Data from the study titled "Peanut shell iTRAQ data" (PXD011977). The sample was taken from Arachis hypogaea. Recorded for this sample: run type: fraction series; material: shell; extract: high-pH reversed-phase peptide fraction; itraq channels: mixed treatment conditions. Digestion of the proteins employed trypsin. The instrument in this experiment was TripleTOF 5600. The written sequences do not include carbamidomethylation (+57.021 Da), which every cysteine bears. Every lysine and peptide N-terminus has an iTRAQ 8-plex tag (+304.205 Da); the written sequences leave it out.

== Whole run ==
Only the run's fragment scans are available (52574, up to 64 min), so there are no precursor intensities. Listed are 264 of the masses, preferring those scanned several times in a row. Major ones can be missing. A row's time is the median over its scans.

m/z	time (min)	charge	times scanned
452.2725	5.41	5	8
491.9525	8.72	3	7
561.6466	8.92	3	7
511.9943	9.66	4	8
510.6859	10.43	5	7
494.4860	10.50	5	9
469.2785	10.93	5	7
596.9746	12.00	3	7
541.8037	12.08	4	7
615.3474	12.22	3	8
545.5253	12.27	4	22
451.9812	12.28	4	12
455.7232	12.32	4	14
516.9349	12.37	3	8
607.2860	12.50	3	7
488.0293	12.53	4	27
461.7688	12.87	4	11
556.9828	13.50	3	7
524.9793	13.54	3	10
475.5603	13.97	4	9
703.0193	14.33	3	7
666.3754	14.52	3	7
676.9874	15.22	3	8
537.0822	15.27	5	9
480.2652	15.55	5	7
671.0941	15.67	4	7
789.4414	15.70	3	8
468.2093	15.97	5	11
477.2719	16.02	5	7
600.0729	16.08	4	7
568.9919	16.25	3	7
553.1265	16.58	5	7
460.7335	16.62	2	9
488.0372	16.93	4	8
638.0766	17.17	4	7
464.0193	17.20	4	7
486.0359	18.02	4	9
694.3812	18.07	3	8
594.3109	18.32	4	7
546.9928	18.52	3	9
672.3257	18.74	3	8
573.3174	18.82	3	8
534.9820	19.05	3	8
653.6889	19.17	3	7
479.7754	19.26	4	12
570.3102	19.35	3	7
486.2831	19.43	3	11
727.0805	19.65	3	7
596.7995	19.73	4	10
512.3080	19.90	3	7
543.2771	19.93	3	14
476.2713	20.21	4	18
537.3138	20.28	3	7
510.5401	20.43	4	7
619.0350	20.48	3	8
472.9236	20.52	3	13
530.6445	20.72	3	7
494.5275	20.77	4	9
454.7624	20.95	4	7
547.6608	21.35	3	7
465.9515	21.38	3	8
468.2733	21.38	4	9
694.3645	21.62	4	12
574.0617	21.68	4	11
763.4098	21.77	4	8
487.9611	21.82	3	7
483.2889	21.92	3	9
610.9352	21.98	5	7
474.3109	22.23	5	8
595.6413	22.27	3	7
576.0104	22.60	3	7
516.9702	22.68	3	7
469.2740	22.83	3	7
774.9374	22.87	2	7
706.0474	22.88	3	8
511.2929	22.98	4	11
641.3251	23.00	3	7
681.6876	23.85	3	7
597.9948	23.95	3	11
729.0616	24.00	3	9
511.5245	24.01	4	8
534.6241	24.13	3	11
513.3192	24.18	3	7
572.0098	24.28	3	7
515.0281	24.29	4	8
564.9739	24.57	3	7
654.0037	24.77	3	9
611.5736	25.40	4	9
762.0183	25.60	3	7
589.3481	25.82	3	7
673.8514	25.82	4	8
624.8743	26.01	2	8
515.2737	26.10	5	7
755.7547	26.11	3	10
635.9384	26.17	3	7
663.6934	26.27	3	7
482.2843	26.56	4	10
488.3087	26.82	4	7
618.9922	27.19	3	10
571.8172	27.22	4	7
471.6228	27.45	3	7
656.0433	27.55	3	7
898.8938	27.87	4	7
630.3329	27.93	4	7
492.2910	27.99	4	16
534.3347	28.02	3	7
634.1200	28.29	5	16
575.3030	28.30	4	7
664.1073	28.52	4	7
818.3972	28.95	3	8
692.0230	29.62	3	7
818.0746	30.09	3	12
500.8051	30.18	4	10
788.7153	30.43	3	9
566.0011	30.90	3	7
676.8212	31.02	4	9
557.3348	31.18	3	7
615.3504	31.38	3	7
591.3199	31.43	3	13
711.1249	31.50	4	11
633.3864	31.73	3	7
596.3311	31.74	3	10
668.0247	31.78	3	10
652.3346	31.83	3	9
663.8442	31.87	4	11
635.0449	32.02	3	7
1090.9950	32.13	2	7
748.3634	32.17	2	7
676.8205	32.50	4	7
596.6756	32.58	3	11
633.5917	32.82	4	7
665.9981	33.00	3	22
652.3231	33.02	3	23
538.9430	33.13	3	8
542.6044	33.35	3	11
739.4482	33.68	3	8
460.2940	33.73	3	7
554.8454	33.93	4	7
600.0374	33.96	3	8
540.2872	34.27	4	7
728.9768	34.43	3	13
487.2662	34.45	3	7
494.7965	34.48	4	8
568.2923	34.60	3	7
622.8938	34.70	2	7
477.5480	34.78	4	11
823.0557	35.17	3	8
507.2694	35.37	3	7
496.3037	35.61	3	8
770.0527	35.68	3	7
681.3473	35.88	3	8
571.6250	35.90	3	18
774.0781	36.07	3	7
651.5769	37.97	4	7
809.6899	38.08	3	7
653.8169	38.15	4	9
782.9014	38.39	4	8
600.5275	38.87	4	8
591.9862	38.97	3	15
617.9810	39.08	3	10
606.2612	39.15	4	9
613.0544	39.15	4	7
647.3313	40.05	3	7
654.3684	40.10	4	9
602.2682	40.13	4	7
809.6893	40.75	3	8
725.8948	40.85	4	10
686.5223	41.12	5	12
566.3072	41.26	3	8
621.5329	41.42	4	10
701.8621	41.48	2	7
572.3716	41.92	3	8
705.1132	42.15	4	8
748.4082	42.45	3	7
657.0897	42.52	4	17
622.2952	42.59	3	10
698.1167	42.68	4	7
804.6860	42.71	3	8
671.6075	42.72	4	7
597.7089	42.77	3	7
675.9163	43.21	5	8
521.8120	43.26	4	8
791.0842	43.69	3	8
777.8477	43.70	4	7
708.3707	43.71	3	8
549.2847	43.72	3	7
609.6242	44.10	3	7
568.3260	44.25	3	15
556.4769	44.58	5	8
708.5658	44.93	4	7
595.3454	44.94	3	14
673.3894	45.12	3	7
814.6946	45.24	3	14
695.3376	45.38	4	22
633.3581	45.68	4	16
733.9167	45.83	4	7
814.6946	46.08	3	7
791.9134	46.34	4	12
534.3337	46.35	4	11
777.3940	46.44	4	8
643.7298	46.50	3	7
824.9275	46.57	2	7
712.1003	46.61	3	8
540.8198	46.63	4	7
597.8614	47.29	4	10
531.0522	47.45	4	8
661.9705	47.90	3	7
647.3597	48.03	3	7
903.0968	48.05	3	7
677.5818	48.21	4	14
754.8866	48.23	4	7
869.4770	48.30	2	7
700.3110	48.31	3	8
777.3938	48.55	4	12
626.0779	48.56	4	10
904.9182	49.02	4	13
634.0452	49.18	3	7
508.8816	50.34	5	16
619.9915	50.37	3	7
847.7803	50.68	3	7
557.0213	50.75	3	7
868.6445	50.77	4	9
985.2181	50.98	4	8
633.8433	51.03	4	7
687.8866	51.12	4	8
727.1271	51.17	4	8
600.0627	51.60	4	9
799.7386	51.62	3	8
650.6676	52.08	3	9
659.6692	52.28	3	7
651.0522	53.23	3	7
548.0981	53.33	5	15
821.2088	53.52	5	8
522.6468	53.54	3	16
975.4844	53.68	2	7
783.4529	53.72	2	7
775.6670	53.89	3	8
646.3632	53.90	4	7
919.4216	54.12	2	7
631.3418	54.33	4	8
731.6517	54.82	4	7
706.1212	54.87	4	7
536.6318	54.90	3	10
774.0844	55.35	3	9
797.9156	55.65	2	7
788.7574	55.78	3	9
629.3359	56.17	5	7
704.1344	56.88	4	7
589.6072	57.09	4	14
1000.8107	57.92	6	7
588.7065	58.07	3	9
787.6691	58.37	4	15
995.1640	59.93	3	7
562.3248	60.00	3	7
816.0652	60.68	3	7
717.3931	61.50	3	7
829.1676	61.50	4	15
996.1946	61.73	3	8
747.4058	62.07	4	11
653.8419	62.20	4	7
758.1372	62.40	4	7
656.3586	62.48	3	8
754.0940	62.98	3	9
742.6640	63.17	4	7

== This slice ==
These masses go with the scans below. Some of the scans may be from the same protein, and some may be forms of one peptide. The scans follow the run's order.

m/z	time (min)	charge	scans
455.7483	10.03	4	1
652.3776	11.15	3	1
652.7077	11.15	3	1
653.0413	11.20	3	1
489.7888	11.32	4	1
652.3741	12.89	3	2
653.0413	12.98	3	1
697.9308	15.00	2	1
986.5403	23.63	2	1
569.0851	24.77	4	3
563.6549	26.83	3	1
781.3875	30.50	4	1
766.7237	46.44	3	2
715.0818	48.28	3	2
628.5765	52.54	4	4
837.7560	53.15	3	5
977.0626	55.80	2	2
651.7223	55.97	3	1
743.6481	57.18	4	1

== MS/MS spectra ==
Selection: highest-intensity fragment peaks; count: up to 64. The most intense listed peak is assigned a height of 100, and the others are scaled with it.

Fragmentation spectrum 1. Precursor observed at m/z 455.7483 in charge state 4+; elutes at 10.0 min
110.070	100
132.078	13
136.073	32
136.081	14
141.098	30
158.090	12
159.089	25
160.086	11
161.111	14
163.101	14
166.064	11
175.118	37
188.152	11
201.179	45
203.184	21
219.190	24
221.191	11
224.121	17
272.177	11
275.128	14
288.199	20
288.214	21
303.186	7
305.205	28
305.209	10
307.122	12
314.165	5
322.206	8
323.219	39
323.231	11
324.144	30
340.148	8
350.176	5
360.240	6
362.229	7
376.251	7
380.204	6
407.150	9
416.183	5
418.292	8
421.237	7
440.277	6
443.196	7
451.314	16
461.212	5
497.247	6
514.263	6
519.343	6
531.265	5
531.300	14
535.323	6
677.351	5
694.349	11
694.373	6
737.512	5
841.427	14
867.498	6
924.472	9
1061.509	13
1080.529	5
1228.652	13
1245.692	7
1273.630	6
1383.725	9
Fragment matches: none made
Peptide: none found

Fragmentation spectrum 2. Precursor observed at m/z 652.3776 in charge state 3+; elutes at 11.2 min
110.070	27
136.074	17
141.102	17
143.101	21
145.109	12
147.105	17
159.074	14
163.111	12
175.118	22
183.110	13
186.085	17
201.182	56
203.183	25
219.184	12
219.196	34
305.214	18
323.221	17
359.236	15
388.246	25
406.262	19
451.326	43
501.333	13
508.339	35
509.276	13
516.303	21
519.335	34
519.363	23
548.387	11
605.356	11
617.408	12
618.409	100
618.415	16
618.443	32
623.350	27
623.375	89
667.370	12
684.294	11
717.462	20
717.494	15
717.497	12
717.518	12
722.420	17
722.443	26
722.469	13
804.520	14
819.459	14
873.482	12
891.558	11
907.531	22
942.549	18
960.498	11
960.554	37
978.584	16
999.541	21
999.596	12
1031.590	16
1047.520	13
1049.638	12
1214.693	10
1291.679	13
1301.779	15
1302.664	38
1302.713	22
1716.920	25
Fragment matches: intact tag at 305.214, b1 at 406.262, y1 at 451.326, b2-H2O at 501.333, y2 at 508.339, b2 at 519.335, y3-NH3 at 605.356, b3 at 618.415, b4 at 717.494, b5 at 804.520, b6 at 891.558, b7-H2O at 960.554, b7 at 978.584, b8-H2O at 1031.590, b8 at 1049.638
Peptide: TIVVSSSAGQVNGK, 99%

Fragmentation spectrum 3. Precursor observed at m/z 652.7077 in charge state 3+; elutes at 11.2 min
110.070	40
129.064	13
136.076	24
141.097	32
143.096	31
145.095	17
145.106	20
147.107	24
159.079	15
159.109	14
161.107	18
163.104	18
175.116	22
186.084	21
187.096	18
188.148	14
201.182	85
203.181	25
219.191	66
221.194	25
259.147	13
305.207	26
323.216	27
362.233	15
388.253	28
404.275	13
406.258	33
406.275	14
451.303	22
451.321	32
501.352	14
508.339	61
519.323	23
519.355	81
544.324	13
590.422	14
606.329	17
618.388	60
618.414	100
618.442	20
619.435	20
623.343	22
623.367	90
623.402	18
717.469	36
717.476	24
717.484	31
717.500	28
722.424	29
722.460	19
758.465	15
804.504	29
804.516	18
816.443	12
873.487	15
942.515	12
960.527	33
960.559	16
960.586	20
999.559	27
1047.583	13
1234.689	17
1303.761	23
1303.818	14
Relative to scan 2, this peptide measures about 0.99 Da heavier. The peaks in common include scan 2's b1, b3, b4, b5, y1 and y2.
Fragment matches: b1 at 406.258, y1 at 451.321, y2 at 508.339, b2 at 519.355, a3 at 590.422, y3-NH3 at 606.329, b3 at 618.414, y3 at 623.367, b4 at 717.484, y4 at 722.424, b5 at 804.516, b7-H2O at 960.559, y8-H2O at 1047.583, b10 at 1234.689
Peptide: TIVVSSSAGQVN(deam)GK, 99%

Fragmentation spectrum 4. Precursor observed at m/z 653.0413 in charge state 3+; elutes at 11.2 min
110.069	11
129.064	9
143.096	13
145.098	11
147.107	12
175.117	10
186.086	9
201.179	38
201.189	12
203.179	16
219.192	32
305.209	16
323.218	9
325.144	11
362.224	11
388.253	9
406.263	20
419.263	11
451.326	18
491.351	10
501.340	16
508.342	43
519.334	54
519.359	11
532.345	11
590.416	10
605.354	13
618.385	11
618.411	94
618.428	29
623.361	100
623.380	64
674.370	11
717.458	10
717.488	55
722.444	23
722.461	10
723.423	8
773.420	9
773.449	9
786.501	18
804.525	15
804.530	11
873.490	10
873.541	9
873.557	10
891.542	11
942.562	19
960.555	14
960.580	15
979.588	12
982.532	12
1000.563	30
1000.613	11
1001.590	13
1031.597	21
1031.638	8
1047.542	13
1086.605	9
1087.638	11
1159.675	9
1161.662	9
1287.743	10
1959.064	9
Fragment matches: b1 at 406.263, y1 at 451.326, a2 at 491.351, b2-H2O at 501.340, y2 at 508.342, a3 at 590.416, b3 at 618.411, y3 at 623.361, b4 at 717.488, y4 at 722.444, b5-H2O at 786.501, b5 at 804.525, b6-H2O at 873.541, b6 at 891.542, b7-H2O at 960.555, b8-H2O at 1031.597
Peptide: TIVVSSSAGQVN(deam)GK at M+1, 85% / other, 15%

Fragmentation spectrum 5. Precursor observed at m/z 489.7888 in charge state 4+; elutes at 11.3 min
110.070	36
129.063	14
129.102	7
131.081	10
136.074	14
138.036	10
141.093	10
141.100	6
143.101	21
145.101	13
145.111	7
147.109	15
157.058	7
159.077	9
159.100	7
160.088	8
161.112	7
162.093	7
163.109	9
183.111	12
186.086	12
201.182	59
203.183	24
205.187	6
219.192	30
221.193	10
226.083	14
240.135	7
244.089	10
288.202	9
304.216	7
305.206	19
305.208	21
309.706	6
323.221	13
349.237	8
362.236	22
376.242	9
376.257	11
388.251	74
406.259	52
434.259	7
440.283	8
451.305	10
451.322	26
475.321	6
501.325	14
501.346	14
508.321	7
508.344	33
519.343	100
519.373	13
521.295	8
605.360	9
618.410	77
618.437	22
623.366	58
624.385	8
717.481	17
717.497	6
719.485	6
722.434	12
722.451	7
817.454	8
The same neutral mass as scan 3, in a different charge state and at about the same time. Recurring here: scan 3's b1, b2, b3, b4, y1, y2, y3 and y4.
Fragment matches: b1 at 406.259, y1 at 451.322, y2 at 508.344, b2 at 519.343, b3 at 618.410, y3 at 623.366, b4 at 717.481, y4 at 722.434
Peptide: TIVVSSSAGQVN(deam)GK, 80% / other, 20%

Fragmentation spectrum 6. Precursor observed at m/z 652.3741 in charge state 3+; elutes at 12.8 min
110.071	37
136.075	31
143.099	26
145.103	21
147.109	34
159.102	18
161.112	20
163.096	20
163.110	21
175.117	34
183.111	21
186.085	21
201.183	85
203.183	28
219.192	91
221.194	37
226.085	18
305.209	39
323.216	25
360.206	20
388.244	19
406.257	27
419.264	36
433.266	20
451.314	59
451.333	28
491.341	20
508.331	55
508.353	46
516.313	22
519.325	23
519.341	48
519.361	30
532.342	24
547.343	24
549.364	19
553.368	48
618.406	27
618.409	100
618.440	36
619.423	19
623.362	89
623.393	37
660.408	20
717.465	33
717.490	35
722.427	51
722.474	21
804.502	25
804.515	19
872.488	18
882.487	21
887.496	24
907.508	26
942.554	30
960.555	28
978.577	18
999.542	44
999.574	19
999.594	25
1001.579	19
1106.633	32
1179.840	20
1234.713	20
The same precursor as scan 2, but 2 min later. Recurring here: scan 2's b1, b2, b3, b4, b5, b7, y1 and y2.
Fragment matches: intact tag at 305.209, b1 at 406.257, y1 at 451.314, a2 at 491.341, y2 at 508.331, b2 at 519.341, b3 at 618.409, b4 at 717.490, b5 at 804.515, b7-H2O at 960.555, b7 at 978.577, b9 at 1106.633, b10 at 1234.713
Peptide: TIVVSSSAGQVNGK, 99%

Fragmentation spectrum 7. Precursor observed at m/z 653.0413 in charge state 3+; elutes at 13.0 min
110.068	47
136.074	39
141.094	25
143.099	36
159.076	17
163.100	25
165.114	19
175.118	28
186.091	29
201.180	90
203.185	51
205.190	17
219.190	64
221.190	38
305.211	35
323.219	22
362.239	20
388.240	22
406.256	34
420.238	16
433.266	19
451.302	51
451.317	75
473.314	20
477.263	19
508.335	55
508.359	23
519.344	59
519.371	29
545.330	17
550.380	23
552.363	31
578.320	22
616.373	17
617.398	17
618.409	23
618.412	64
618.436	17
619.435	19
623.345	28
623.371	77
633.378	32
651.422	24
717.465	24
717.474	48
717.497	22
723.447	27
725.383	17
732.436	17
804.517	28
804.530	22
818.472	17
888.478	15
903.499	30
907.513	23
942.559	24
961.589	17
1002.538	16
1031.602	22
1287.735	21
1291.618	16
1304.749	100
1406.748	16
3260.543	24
Fragment matches: intact tag at 305.211, b1 at 406.256, y1 at 451.317, y2 at 508.335, b2 at 519.344, b3 at 618.412, y3 at 623.371, b4 at 717.474, b5 at 804.517, y6 at 907.513, b8-H2O at 1031.602
Peptide: TIVVSSSAGQVN(deam)GK at M+1, 90%

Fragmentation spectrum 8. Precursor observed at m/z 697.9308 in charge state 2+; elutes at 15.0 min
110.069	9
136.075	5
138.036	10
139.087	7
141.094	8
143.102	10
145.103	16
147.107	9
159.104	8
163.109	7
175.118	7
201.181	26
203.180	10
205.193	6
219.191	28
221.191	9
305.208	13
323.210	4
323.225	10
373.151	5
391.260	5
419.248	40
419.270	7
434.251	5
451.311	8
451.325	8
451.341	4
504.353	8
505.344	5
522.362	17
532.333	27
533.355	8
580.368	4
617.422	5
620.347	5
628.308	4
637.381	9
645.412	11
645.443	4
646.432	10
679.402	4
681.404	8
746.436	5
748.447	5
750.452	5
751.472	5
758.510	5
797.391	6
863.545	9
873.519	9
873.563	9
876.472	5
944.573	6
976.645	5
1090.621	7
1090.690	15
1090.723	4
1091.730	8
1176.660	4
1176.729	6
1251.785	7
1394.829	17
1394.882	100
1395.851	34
Fragment matches: a1 at 391.260, b1 at 419.248, y1 at 451.325, a2 at 504.353, y2 at 522.362, b2 at 532.333, a3 at 617.422, y3-NH3 at 620.347, y3 at 637.381, b3 at 645.412, y4 at 750.452, b4 at 758.510, y5 at 863.545, b5 at 873.519, b6 at 944.573, y6 at 976.645, p at 1394.882
Peptide: NIIIDAK, 95%

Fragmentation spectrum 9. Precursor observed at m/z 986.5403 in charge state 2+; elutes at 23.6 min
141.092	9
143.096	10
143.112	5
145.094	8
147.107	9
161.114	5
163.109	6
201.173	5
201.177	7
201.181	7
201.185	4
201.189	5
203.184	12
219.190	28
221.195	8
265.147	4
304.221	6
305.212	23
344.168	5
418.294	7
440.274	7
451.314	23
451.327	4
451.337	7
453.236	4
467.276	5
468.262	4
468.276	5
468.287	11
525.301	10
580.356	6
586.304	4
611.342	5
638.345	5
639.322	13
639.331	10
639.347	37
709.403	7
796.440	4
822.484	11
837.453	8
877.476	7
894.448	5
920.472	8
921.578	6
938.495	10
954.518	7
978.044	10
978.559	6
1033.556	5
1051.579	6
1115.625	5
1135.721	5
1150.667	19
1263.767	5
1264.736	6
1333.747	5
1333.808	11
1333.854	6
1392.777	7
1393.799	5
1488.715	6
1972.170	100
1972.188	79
Fragment matches: intact tag at 305.212, a1 at 440.274, y1 at 451.314, b1 at 468.276, b2 at 525.301, y2 at 580.356, a3 at 611.342, b3 at 639.347, y3 at 709.403, y4 at 822.484, b5 at 837.453, b6-H2O at 920.472, y5 at 921.578, b6 at 938.495, p-NH3++ at 978.044, b7-H2O at 1033.556, b7 at 1051.579, b8 at 1150.667, y9 at 1333.808, b10 at 1392.777
Peptide: YGNPTTIVLEEK, 99%

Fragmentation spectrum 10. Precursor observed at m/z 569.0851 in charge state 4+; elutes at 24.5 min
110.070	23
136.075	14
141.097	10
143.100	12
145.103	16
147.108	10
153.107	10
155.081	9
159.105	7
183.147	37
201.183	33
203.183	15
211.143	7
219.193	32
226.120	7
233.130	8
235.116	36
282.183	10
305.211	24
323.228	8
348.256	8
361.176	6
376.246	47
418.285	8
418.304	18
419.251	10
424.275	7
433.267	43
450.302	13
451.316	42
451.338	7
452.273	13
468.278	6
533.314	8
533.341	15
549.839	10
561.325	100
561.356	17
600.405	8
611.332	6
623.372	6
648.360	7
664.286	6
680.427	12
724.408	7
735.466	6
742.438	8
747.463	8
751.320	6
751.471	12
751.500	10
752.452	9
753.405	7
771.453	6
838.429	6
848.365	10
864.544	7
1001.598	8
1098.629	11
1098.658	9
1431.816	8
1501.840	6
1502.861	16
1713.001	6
Fragment matches: imm H at 110.070, int. PI-CO at 183.147, int. PI at 211.143, int. QP at 226.120, int. PH at 235.116, int. PIA at 282.183, intact tag at 305.211, a1 at 348.256, b1 at 376.246, b2 at 433.267, y1 at 451.316, int. PIASV at 468.278, a3 at 533.341, y7++ at 549.839, b3 at 561.325, y8++ at 623.372, y3 at 680.427, y4 at 751.471, b5 at 771.453, y5 at 864.544, y6 at 1001.598, y7 at 1098.658, y10 at 1431.816, y11 at 1502.861, y13 at 1713.001
Peptide: AGQPIASVFPHLATQK, 99%

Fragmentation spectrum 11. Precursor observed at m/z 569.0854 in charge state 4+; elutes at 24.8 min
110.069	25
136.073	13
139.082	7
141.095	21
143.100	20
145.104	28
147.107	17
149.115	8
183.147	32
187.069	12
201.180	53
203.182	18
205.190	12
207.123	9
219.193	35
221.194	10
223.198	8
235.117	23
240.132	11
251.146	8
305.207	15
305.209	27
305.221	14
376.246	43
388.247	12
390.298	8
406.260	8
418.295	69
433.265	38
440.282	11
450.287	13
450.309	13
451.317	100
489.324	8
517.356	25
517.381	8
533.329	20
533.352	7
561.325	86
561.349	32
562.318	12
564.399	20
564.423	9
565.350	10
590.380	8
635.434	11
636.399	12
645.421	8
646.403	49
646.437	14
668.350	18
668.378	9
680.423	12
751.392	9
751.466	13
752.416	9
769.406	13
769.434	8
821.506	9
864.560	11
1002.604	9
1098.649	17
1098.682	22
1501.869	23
Same precursor as scan 10 and at about the same time. The peaks in common include that scan's b1, b2, b3, y1, y3, y4, y5 and y7.
Fragment matches: imm H at 110.069, intact tag at 305.209, b1 at 376.246, b2 at 433.265, y1 at 451.317, a3 at 533.329, b3 at 561.325, y3 at 680.423, y4 at 751.466, y5 at 864.560, y7 at 1098.649
Peptide: AGQPIASVFPHLATQK, 99%

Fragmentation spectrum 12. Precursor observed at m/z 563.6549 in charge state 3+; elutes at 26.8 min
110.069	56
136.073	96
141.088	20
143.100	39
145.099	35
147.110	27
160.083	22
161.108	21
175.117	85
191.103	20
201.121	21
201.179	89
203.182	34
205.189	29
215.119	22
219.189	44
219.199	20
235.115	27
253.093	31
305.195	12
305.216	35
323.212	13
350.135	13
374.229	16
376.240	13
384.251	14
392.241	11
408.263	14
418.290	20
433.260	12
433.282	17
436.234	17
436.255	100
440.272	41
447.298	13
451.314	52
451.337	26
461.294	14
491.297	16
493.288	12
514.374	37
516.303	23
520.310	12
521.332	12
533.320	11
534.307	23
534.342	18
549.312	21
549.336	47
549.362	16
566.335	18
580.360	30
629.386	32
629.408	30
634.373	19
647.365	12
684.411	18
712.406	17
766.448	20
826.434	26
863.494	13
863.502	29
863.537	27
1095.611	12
Fragment matches: imm H at 110.069, imm Y at 136.073, y1 at 175.117, a1 at 408.263, b1 at 436.255, y4 at 514.374, b2 at 549.336, y5 at 629.408, a3 at 684.411, b3 at 712.406, y6 at 766.448, b4 at 826.434, y7 at 863.502
Peptide: MLYNPHDILLR, 99%

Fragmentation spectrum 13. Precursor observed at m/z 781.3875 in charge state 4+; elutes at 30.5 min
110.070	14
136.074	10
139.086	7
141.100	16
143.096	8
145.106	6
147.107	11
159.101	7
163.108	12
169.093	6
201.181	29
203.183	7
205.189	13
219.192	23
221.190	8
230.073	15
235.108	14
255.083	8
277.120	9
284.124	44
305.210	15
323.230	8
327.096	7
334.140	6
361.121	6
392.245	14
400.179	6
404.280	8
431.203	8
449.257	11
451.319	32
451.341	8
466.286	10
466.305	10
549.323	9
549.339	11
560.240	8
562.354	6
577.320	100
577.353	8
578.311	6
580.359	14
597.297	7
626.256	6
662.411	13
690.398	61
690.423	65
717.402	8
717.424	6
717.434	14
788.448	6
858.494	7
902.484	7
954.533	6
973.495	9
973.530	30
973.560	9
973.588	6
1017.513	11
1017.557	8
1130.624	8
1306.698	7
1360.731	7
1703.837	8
Fragment matches: imm H at 110.070, int. PAD at 284.124, intact tag at 305.210, int. ADF at 334.140, b1 at 392.245, int. GLND at 400.179, b2 at 449.257, y1 at 451.319, a3 at 549.323, y2-H2O at 562.354, b3 at 577.320, y2 at 580.359, a4 at 662.411, b4 at 690.398, y3 at 717.424, y4 at 788.448, b6 at 858.494, y5 at 902.484, b7 at 973.530, y6 at 1017.513, y7 at 1130.624, y9 at 1360.731, y12 at 1703.837
Peptide: SGQLPADFEGLNDNMVLDNAHEK, 99%

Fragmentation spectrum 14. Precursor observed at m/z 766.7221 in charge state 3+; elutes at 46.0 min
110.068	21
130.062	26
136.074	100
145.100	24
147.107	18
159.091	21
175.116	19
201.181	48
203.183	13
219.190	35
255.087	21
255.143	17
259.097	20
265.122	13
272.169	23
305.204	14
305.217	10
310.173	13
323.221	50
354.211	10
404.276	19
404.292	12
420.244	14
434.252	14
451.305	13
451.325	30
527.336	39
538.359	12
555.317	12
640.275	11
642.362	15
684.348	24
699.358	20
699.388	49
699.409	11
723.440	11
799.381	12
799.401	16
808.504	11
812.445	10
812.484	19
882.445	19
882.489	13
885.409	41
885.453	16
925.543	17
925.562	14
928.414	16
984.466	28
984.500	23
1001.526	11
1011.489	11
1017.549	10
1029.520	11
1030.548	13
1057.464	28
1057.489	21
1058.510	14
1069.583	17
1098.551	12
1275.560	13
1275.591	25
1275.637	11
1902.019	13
Fragment matches: imm Y at 136.074, y1 at 175.116, y2-NH3 at 255.143, y2 at 272.169, y3-NH3 at 354.211, y5 at 527.336, b2 at 555.317, y6 at 642.362, b3 at 684.348, y7 at 699.388, y15-NH3++ at 799.401, y9 at 925.543
Peptide: SYENEEFAVLLGN(deam)GVVPR, 80% / SYEN(deam)EEFAVLLGNGVVPR, 10%
These differ only in where the modification sits.

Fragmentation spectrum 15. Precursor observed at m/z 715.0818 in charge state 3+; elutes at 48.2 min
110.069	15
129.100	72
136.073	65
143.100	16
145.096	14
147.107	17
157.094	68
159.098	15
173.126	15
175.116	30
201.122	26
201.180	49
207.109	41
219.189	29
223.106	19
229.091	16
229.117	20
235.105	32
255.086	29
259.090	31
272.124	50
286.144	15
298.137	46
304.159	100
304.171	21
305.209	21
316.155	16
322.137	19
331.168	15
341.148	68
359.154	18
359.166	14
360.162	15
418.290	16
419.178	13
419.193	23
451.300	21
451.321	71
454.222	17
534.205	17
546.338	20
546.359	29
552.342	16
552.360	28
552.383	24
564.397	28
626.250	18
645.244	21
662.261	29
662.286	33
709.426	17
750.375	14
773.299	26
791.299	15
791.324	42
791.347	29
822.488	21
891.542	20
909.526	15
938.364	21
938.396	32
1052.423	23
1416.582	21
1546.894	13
Fragment matches: imm Y at 136.073, intact tag at 305.209, b1 at 418.290, y1 at 451.321, b2 at 546.359, y2 at 552.360, b3 at 709.426, b4 at 822.488, b5 at 909.526
Peptide: LQYLSLLDNNITK, 90%

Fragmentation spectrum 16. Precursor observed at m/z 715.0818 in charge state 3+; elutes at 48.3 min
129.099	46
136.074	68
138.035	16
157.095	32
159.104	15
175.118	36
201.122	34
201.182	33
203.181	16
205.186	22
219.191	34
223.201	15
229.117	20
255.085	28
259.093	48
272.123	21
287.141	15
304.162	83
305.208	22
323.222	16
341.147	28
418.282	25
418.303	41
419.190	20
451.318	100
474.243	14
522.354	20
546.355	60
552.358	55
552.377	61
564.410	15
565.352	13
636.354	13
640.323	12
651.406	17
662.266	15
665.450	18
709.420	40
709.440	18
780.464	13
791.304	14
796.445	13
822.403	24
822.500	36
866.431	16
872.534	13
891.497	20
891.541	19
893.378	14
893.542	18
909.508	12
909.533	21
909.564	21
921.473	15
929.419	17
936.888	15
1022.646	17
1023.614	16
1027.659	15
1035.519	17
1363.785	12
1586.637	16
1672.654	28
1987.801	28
The same precursor as scan 15 and at about the same time. Recurring here: scan 15's b2, b3, b4, b5, y1 and y2.
Fragment matches: imm Y at 136.074, b1 at 418.303, y1 at 451.318, b2 at 546.355, y2 at 552.358, y3 at 665.450, b3 at 709.420, b4 at 822.500, y5 at 893.542, b5 at 909.533
Peptide: LQYLSLLDNNITK, 99%

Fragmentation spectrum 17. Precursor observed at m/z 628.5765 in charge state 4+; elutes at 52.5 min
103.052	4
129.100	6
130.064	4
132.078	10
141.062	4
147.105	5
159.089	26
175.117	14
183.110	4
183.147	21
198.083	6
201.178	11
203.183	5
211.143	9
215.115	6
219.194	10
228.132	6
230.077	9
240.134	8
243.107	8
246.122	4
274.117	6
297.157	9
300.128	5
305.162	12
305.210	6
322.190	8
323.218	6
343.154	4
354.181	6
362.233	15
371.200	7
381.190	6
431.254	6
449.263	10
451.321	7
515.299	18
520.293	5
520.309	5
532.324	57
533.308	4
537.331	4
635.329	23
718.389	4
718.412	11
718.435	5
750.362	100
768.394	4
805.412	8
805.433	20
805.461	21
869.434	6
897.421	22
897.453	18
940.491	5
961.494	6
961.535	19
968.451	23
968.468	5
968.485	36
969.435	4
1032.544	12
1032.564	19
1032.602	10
Fragment matches: imm W at 159.089, y1 at 175.117, int. PI at 211.143, int. GGAG at 243.107, int. SW-CO at 246.122, int. SW at 274.117, y2-NH3 at 305.162, intact tag at 305.210, y2 at 322.190, b1 at 362.233, b2-H2O at 431.254, b2 at 449.263, y4-NH3 at 515.299, b3 at 520.309, y4 at 532.324, b4 at 635.329, y5 at 718.412, b5 at 750.362, y6 at 805.433, a6 at 869.434, b6 at 897.421, y8 at 961.535, b7 at 968.468, y9 at 1032.564
Peptide: GSADDFAIGGAGGVAGVSWPIFR, 99%

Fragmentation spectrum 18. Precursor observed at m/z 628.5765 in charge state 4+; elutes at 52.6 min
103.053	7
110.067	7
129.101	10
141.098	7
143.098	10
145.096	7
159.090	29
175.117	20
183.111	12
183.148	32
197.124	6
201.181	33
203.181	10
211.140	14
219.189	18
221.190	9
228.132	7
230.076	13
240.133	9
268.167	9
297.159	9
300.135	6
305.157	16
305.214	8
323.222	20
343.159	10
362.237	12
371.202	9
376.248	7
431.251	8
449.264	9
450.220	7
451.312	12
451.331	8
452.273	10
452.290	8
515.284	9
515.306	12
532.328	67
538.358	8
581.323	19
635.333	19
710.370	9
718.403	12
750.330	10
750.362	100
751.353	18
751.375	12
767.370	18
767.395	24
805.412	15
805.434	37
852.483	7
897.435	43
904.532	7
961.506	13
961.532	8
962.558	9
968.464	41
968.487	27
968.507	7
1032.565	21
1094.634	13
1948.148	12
Same precursor as scan 17 and at about the same time. Recurring here: that scan's b6, b7, y1, y4, y5, y6, y8 and y9.
Fragment matches: imm W at 159.090, y1 at 175.117, y2-NH3 at 305.157, intact tag at 305.214, b1 at 362.237, b2-H2O at 431.251, b2 at 449.264, y4-NH3 at 515.306, y4 at 532.328, b4 at 635.333, y5 at 718.403, b5 at 750.362, y6 at 805.434, b6 at 897.435, y8 at 961.532, b7 at 968.464, y9 at 1032.565
Peptide: GSADDFAIGGAGGVAGVSWPIFR, 99%

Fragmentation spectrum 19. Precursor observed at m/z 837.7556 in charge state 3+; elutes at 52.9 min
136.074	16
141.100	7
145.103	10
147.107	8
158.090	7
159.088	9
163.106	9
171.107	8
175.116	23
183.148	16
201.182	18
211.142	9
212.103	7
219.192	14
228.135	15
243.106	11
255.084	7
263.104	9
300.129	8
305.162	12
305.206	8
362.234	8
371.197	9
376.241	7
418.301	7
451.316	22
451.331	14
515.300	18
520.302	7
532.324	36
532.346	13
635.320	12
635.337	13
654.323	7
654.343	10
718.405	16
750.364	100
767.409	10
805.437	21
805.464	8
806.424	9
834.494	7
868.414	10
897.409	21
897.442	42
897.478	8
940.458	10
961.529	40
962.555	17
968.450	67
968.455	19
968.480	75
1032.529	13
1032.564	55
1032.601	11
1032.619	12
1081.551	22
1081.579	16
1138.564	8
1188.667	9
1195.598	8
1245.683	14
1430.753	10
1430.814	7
Same neutral mass as scan 17, at another charge and at about the same time. Recurring here: scan 17's b6, b7, y1, y4, y5, y6, y8 and y9.
Fragment matches: y1-NH3 at 158.090, y1 at 175.116, int. PI-CO at 183.148, int. PI at 211.142, int. IGG at 228.135, int. DF at 263.104, y2-NH3 at 305.162, b1 at 362.234, y4-NH3 at 515.300, b3 at 520.302, y4 at 532.324, b4 at 635.337, y5 at 718.405, b5 at 750.364, y6 at 805.437, b6 at 897.442, y8 at 961.529, b7 at 968.455, y9 at 1032.564, b8 at 1081.551, b9 at 1138.564, y11 at 1188.667, b10 at 1195.598, y12 at 1245.683, y15 at 1430.753
Peptide: GSADDFAIGGAGGVAGVSWPIFR, 99%

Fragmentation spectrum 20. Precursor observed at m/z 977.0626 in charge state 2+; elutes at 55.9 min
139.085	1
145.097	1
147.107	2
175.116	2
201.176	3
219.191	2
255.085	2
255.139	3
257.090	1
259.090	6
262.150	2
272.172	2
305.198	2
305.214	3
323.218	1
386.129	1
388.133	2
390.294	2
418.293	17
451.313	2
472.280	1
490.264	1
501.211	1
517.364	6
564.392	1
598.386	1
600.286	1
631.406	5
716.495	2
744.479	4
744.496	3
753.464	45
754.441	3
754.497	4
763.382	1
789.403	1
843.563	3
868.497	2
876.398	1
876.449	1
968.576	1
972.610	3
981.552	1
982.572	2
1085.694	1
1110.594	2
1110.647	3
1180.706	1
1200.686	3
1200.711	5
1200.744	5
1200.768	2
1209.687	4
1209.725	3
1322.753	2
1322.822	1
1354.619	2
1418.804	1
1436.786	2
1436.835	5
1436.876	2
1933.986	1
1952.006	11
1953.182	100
Fragment matches: y1 at 175.116, y2 at 272.172, intact tag at 305.214, a1 at 390.294, b1 at 418.293, y4 at 472.280, b2 at 517.364, b3 at 631.406, a4 at 716.495, b4 at 744.496, y7 at 753.464, b5 at 843.563, y8 at 868.497, p-NH3++ at 968.576, b6 at 972.610, b7 at 1085.694, y10 at 1110.594, b8 at 1200.711, y11 at 1209.687, y12 at 1322.753, y13-H2O at 1418.804, y13 at 1436.835, p at 1953.182
Peptide: IVNLVEIDPLASLPR, 99%

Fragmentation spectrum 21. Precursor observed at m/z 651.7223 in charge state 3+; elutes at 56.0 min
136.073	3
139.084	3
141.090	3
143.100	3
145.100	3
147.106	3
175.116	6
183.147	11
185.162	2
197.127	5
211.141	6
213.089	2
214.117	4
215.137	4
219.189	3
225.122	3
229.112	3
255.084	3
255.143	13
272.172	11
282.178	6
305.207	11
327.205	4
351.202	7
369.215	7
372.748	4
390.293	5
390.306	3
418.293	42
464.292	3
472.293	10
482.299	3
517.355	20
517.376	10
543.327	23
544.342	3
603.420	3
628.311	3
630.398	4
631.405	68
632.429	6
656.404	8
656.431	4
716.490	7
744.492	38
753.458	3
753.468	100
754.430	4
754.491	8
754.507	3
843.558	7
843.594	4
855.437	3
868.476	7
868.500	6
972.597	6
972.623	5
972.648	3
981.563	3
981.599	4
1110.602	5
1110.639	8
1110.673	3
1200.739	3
Same neutral mass as scan 20, in a different charge state and at about the same time. Shared peaks include that scan's b4, b5, b6, y1, y2, y7, y8 and y10.
Fragment matches: y1 at 175.116, int. PL-CO at 183.147, int. PL at 211.141, int. VN at 214.117, y2-NH3 at 255.143, y2 at 272.172, int. PLA at 282.178, a1 at 390.306, b1 at 418.293, y4 at 472.293, b2 at 517.355, y5 at 543.327, a3 at 603.420, b3 at 631.405, y6 at 656.404, a4 at 716.490, b4 at 744.492, y7 at 753.458, b5 at 843.558, y8 at 868.500, b6 at 972.597, y9 at 981.563, y10 at 1110.602
Peptide: IVNLVEIDPLASLPR, 99%

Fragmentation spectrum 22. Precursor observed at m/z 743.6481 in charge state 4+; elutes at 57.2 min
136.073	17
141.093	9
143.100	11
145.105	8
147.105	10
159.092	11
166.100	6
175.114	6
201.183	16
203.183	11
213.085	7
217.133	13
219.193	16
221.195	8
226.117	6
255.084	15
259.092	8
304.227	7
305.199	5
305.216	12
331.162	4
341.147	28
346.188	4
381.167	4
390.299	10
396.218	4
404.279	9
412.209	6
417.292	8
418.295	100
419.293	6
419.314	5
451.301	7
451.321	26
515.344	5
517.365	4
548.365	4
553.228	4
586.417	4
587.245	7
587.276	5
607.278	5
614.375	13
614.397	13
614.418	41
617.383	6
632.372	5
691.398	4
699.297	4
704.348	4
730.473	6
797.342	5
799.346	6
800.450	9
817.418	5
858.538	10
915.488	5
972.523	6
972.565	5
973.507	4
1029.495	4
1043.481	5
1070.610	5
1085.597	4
Fragment matches: imm Y at 136.073, imm W at 159.092, int. PD at 213.085, int. PAG at 226.117, int. DPAG at 341.147, a1 at 390.299, b1 at 418.295, y1 at 451.321, b2 at 515.344, int. PDPAGD at 553.228, a3 at 586.417, y2 at 614.375, b3 at 614.418, y9-NH3++ at 691.398, y3 at 800.450, b5 at 858.538, y4 at 915.488, y5 at 972.523, b7 at 1070.610, y6 at 1085.597
Peptide: IPVPFPDPAGDYTVLIGDWYK, 99%

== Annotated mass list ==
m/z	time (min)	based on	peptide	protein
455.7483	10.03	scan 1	unassigned	-
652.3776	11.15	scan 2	TIVVSSSAGQVNGK	L-ascorbate oxidase (A0A445CJK2)
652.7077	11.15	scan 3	TIVVSSSAGQVN(deam)GK	L-ascorbate oxidase (A0A445CJK2)
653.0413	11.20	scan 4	TIVVSSSAGQVN(deam)GK at M+1	L-ascorbate oxidase (A0A445CJK2)
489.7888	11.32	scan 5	TIVVSSSAGQVN(deam)GK (uncertain)	L-ascorbate oxidase (A0A445CJK2), if the peptide is right
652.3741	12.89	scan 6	TIVVSSSAGQVNGK	L-ascorbate oxidase (A0A445CJK2)
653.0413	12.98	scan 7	TIVVSSSAGQVN(deam)GK at M+1	L-ascorbate oxidase (A0A445CJK2)
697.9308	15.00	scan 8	NIIIDAK	Semialdehyde dehydrogenase NAD-binding domain-containing protein (A0A445B796)
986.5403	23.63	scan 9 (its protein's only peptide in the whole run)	YGNPTTIVLEEK	plant cystathionine gamma-synthase (A0A444ZQ45) (rests on one peptide)
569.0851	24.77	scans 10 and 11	AGQPIASVFPHLATQK	Semialdehyde dehydrogenase NAD-binding domain-containing protein (A0A445B796)
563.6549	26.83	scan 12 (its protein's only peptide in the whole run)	MLYNPHDILLR	Zinc finger CCCH domain-containing protein (A0A444Z867) (rests on one peptide)
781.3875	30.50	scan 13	SGQLPADFEGLNDNMVLDNAHEK	U2A'/phosphoprotein 32 family A C-terminal domain-containing protein (A0A445DG83)
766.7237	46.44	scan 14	SYENEEFAVLLGN(deam)GVVPR (site uncertain)	Semialdehyde dehydrogenase NAD-binding domain-containing protein (A0A445B796)
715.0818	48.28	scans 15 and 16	LQYLSLLDNNITK	U2A'/phosphoprotein 32 family A C-terminal domain-containing protein (A0A445DG83)
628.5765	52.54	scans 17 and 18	GSADDFAIGGAGGVAGVSWPIFR	Eukaryotic translation initiation factor 3 subunit B (A0A444X619)
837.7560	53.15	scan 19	GSADDFAIGGAGGVAGVSWPIFR	Eukaryotic translation initiation factor 3 subunit B (A0A444X619)
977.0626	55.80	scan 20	IVNLVEIDPLASLPR	U2A'/phosphoprotein 32 family A C-terminal domain-containing protein (A0A445DG83)
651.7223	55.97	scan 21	IVNLVEIDPLASLPR	U2A'/phosphoprotein 32 family A C-terminal domain-containing protein (A0A445DG83)
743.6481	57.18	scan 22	IPVPFPDPAGDYTVLIGDWYK	L-ascorbate oxidase (A0A445CJK2)

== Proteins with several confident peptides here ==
- Scans 2, 3, 4, 6, 7 and 22: 2 peptides of L-ascorbate oxidase (Ahy_A06g026167, A0A445CJK2). These scans cover residues 151-171 and 351-364 of its 543 residues. Scan 5 may belong here too.
- Scans 8, 10, 11 and 14: 3 peptides of Semialdehyde dehydrogenase NAD-binding domain-containing protein (Ahy_A10g049498, A0A445B796). These scans cover residues 77-92, 209-215 and 331-348 of its 411 residues.
- Scans 13, 15, 16, 20 and 21: 3 peptides of U2A'/phosphoprotein 32 family A C-terminal domain-containing protein (Ahy_A04g019610, A0A445DG83). These scans cover residues 100-127 and 232-254 of its 287 residues.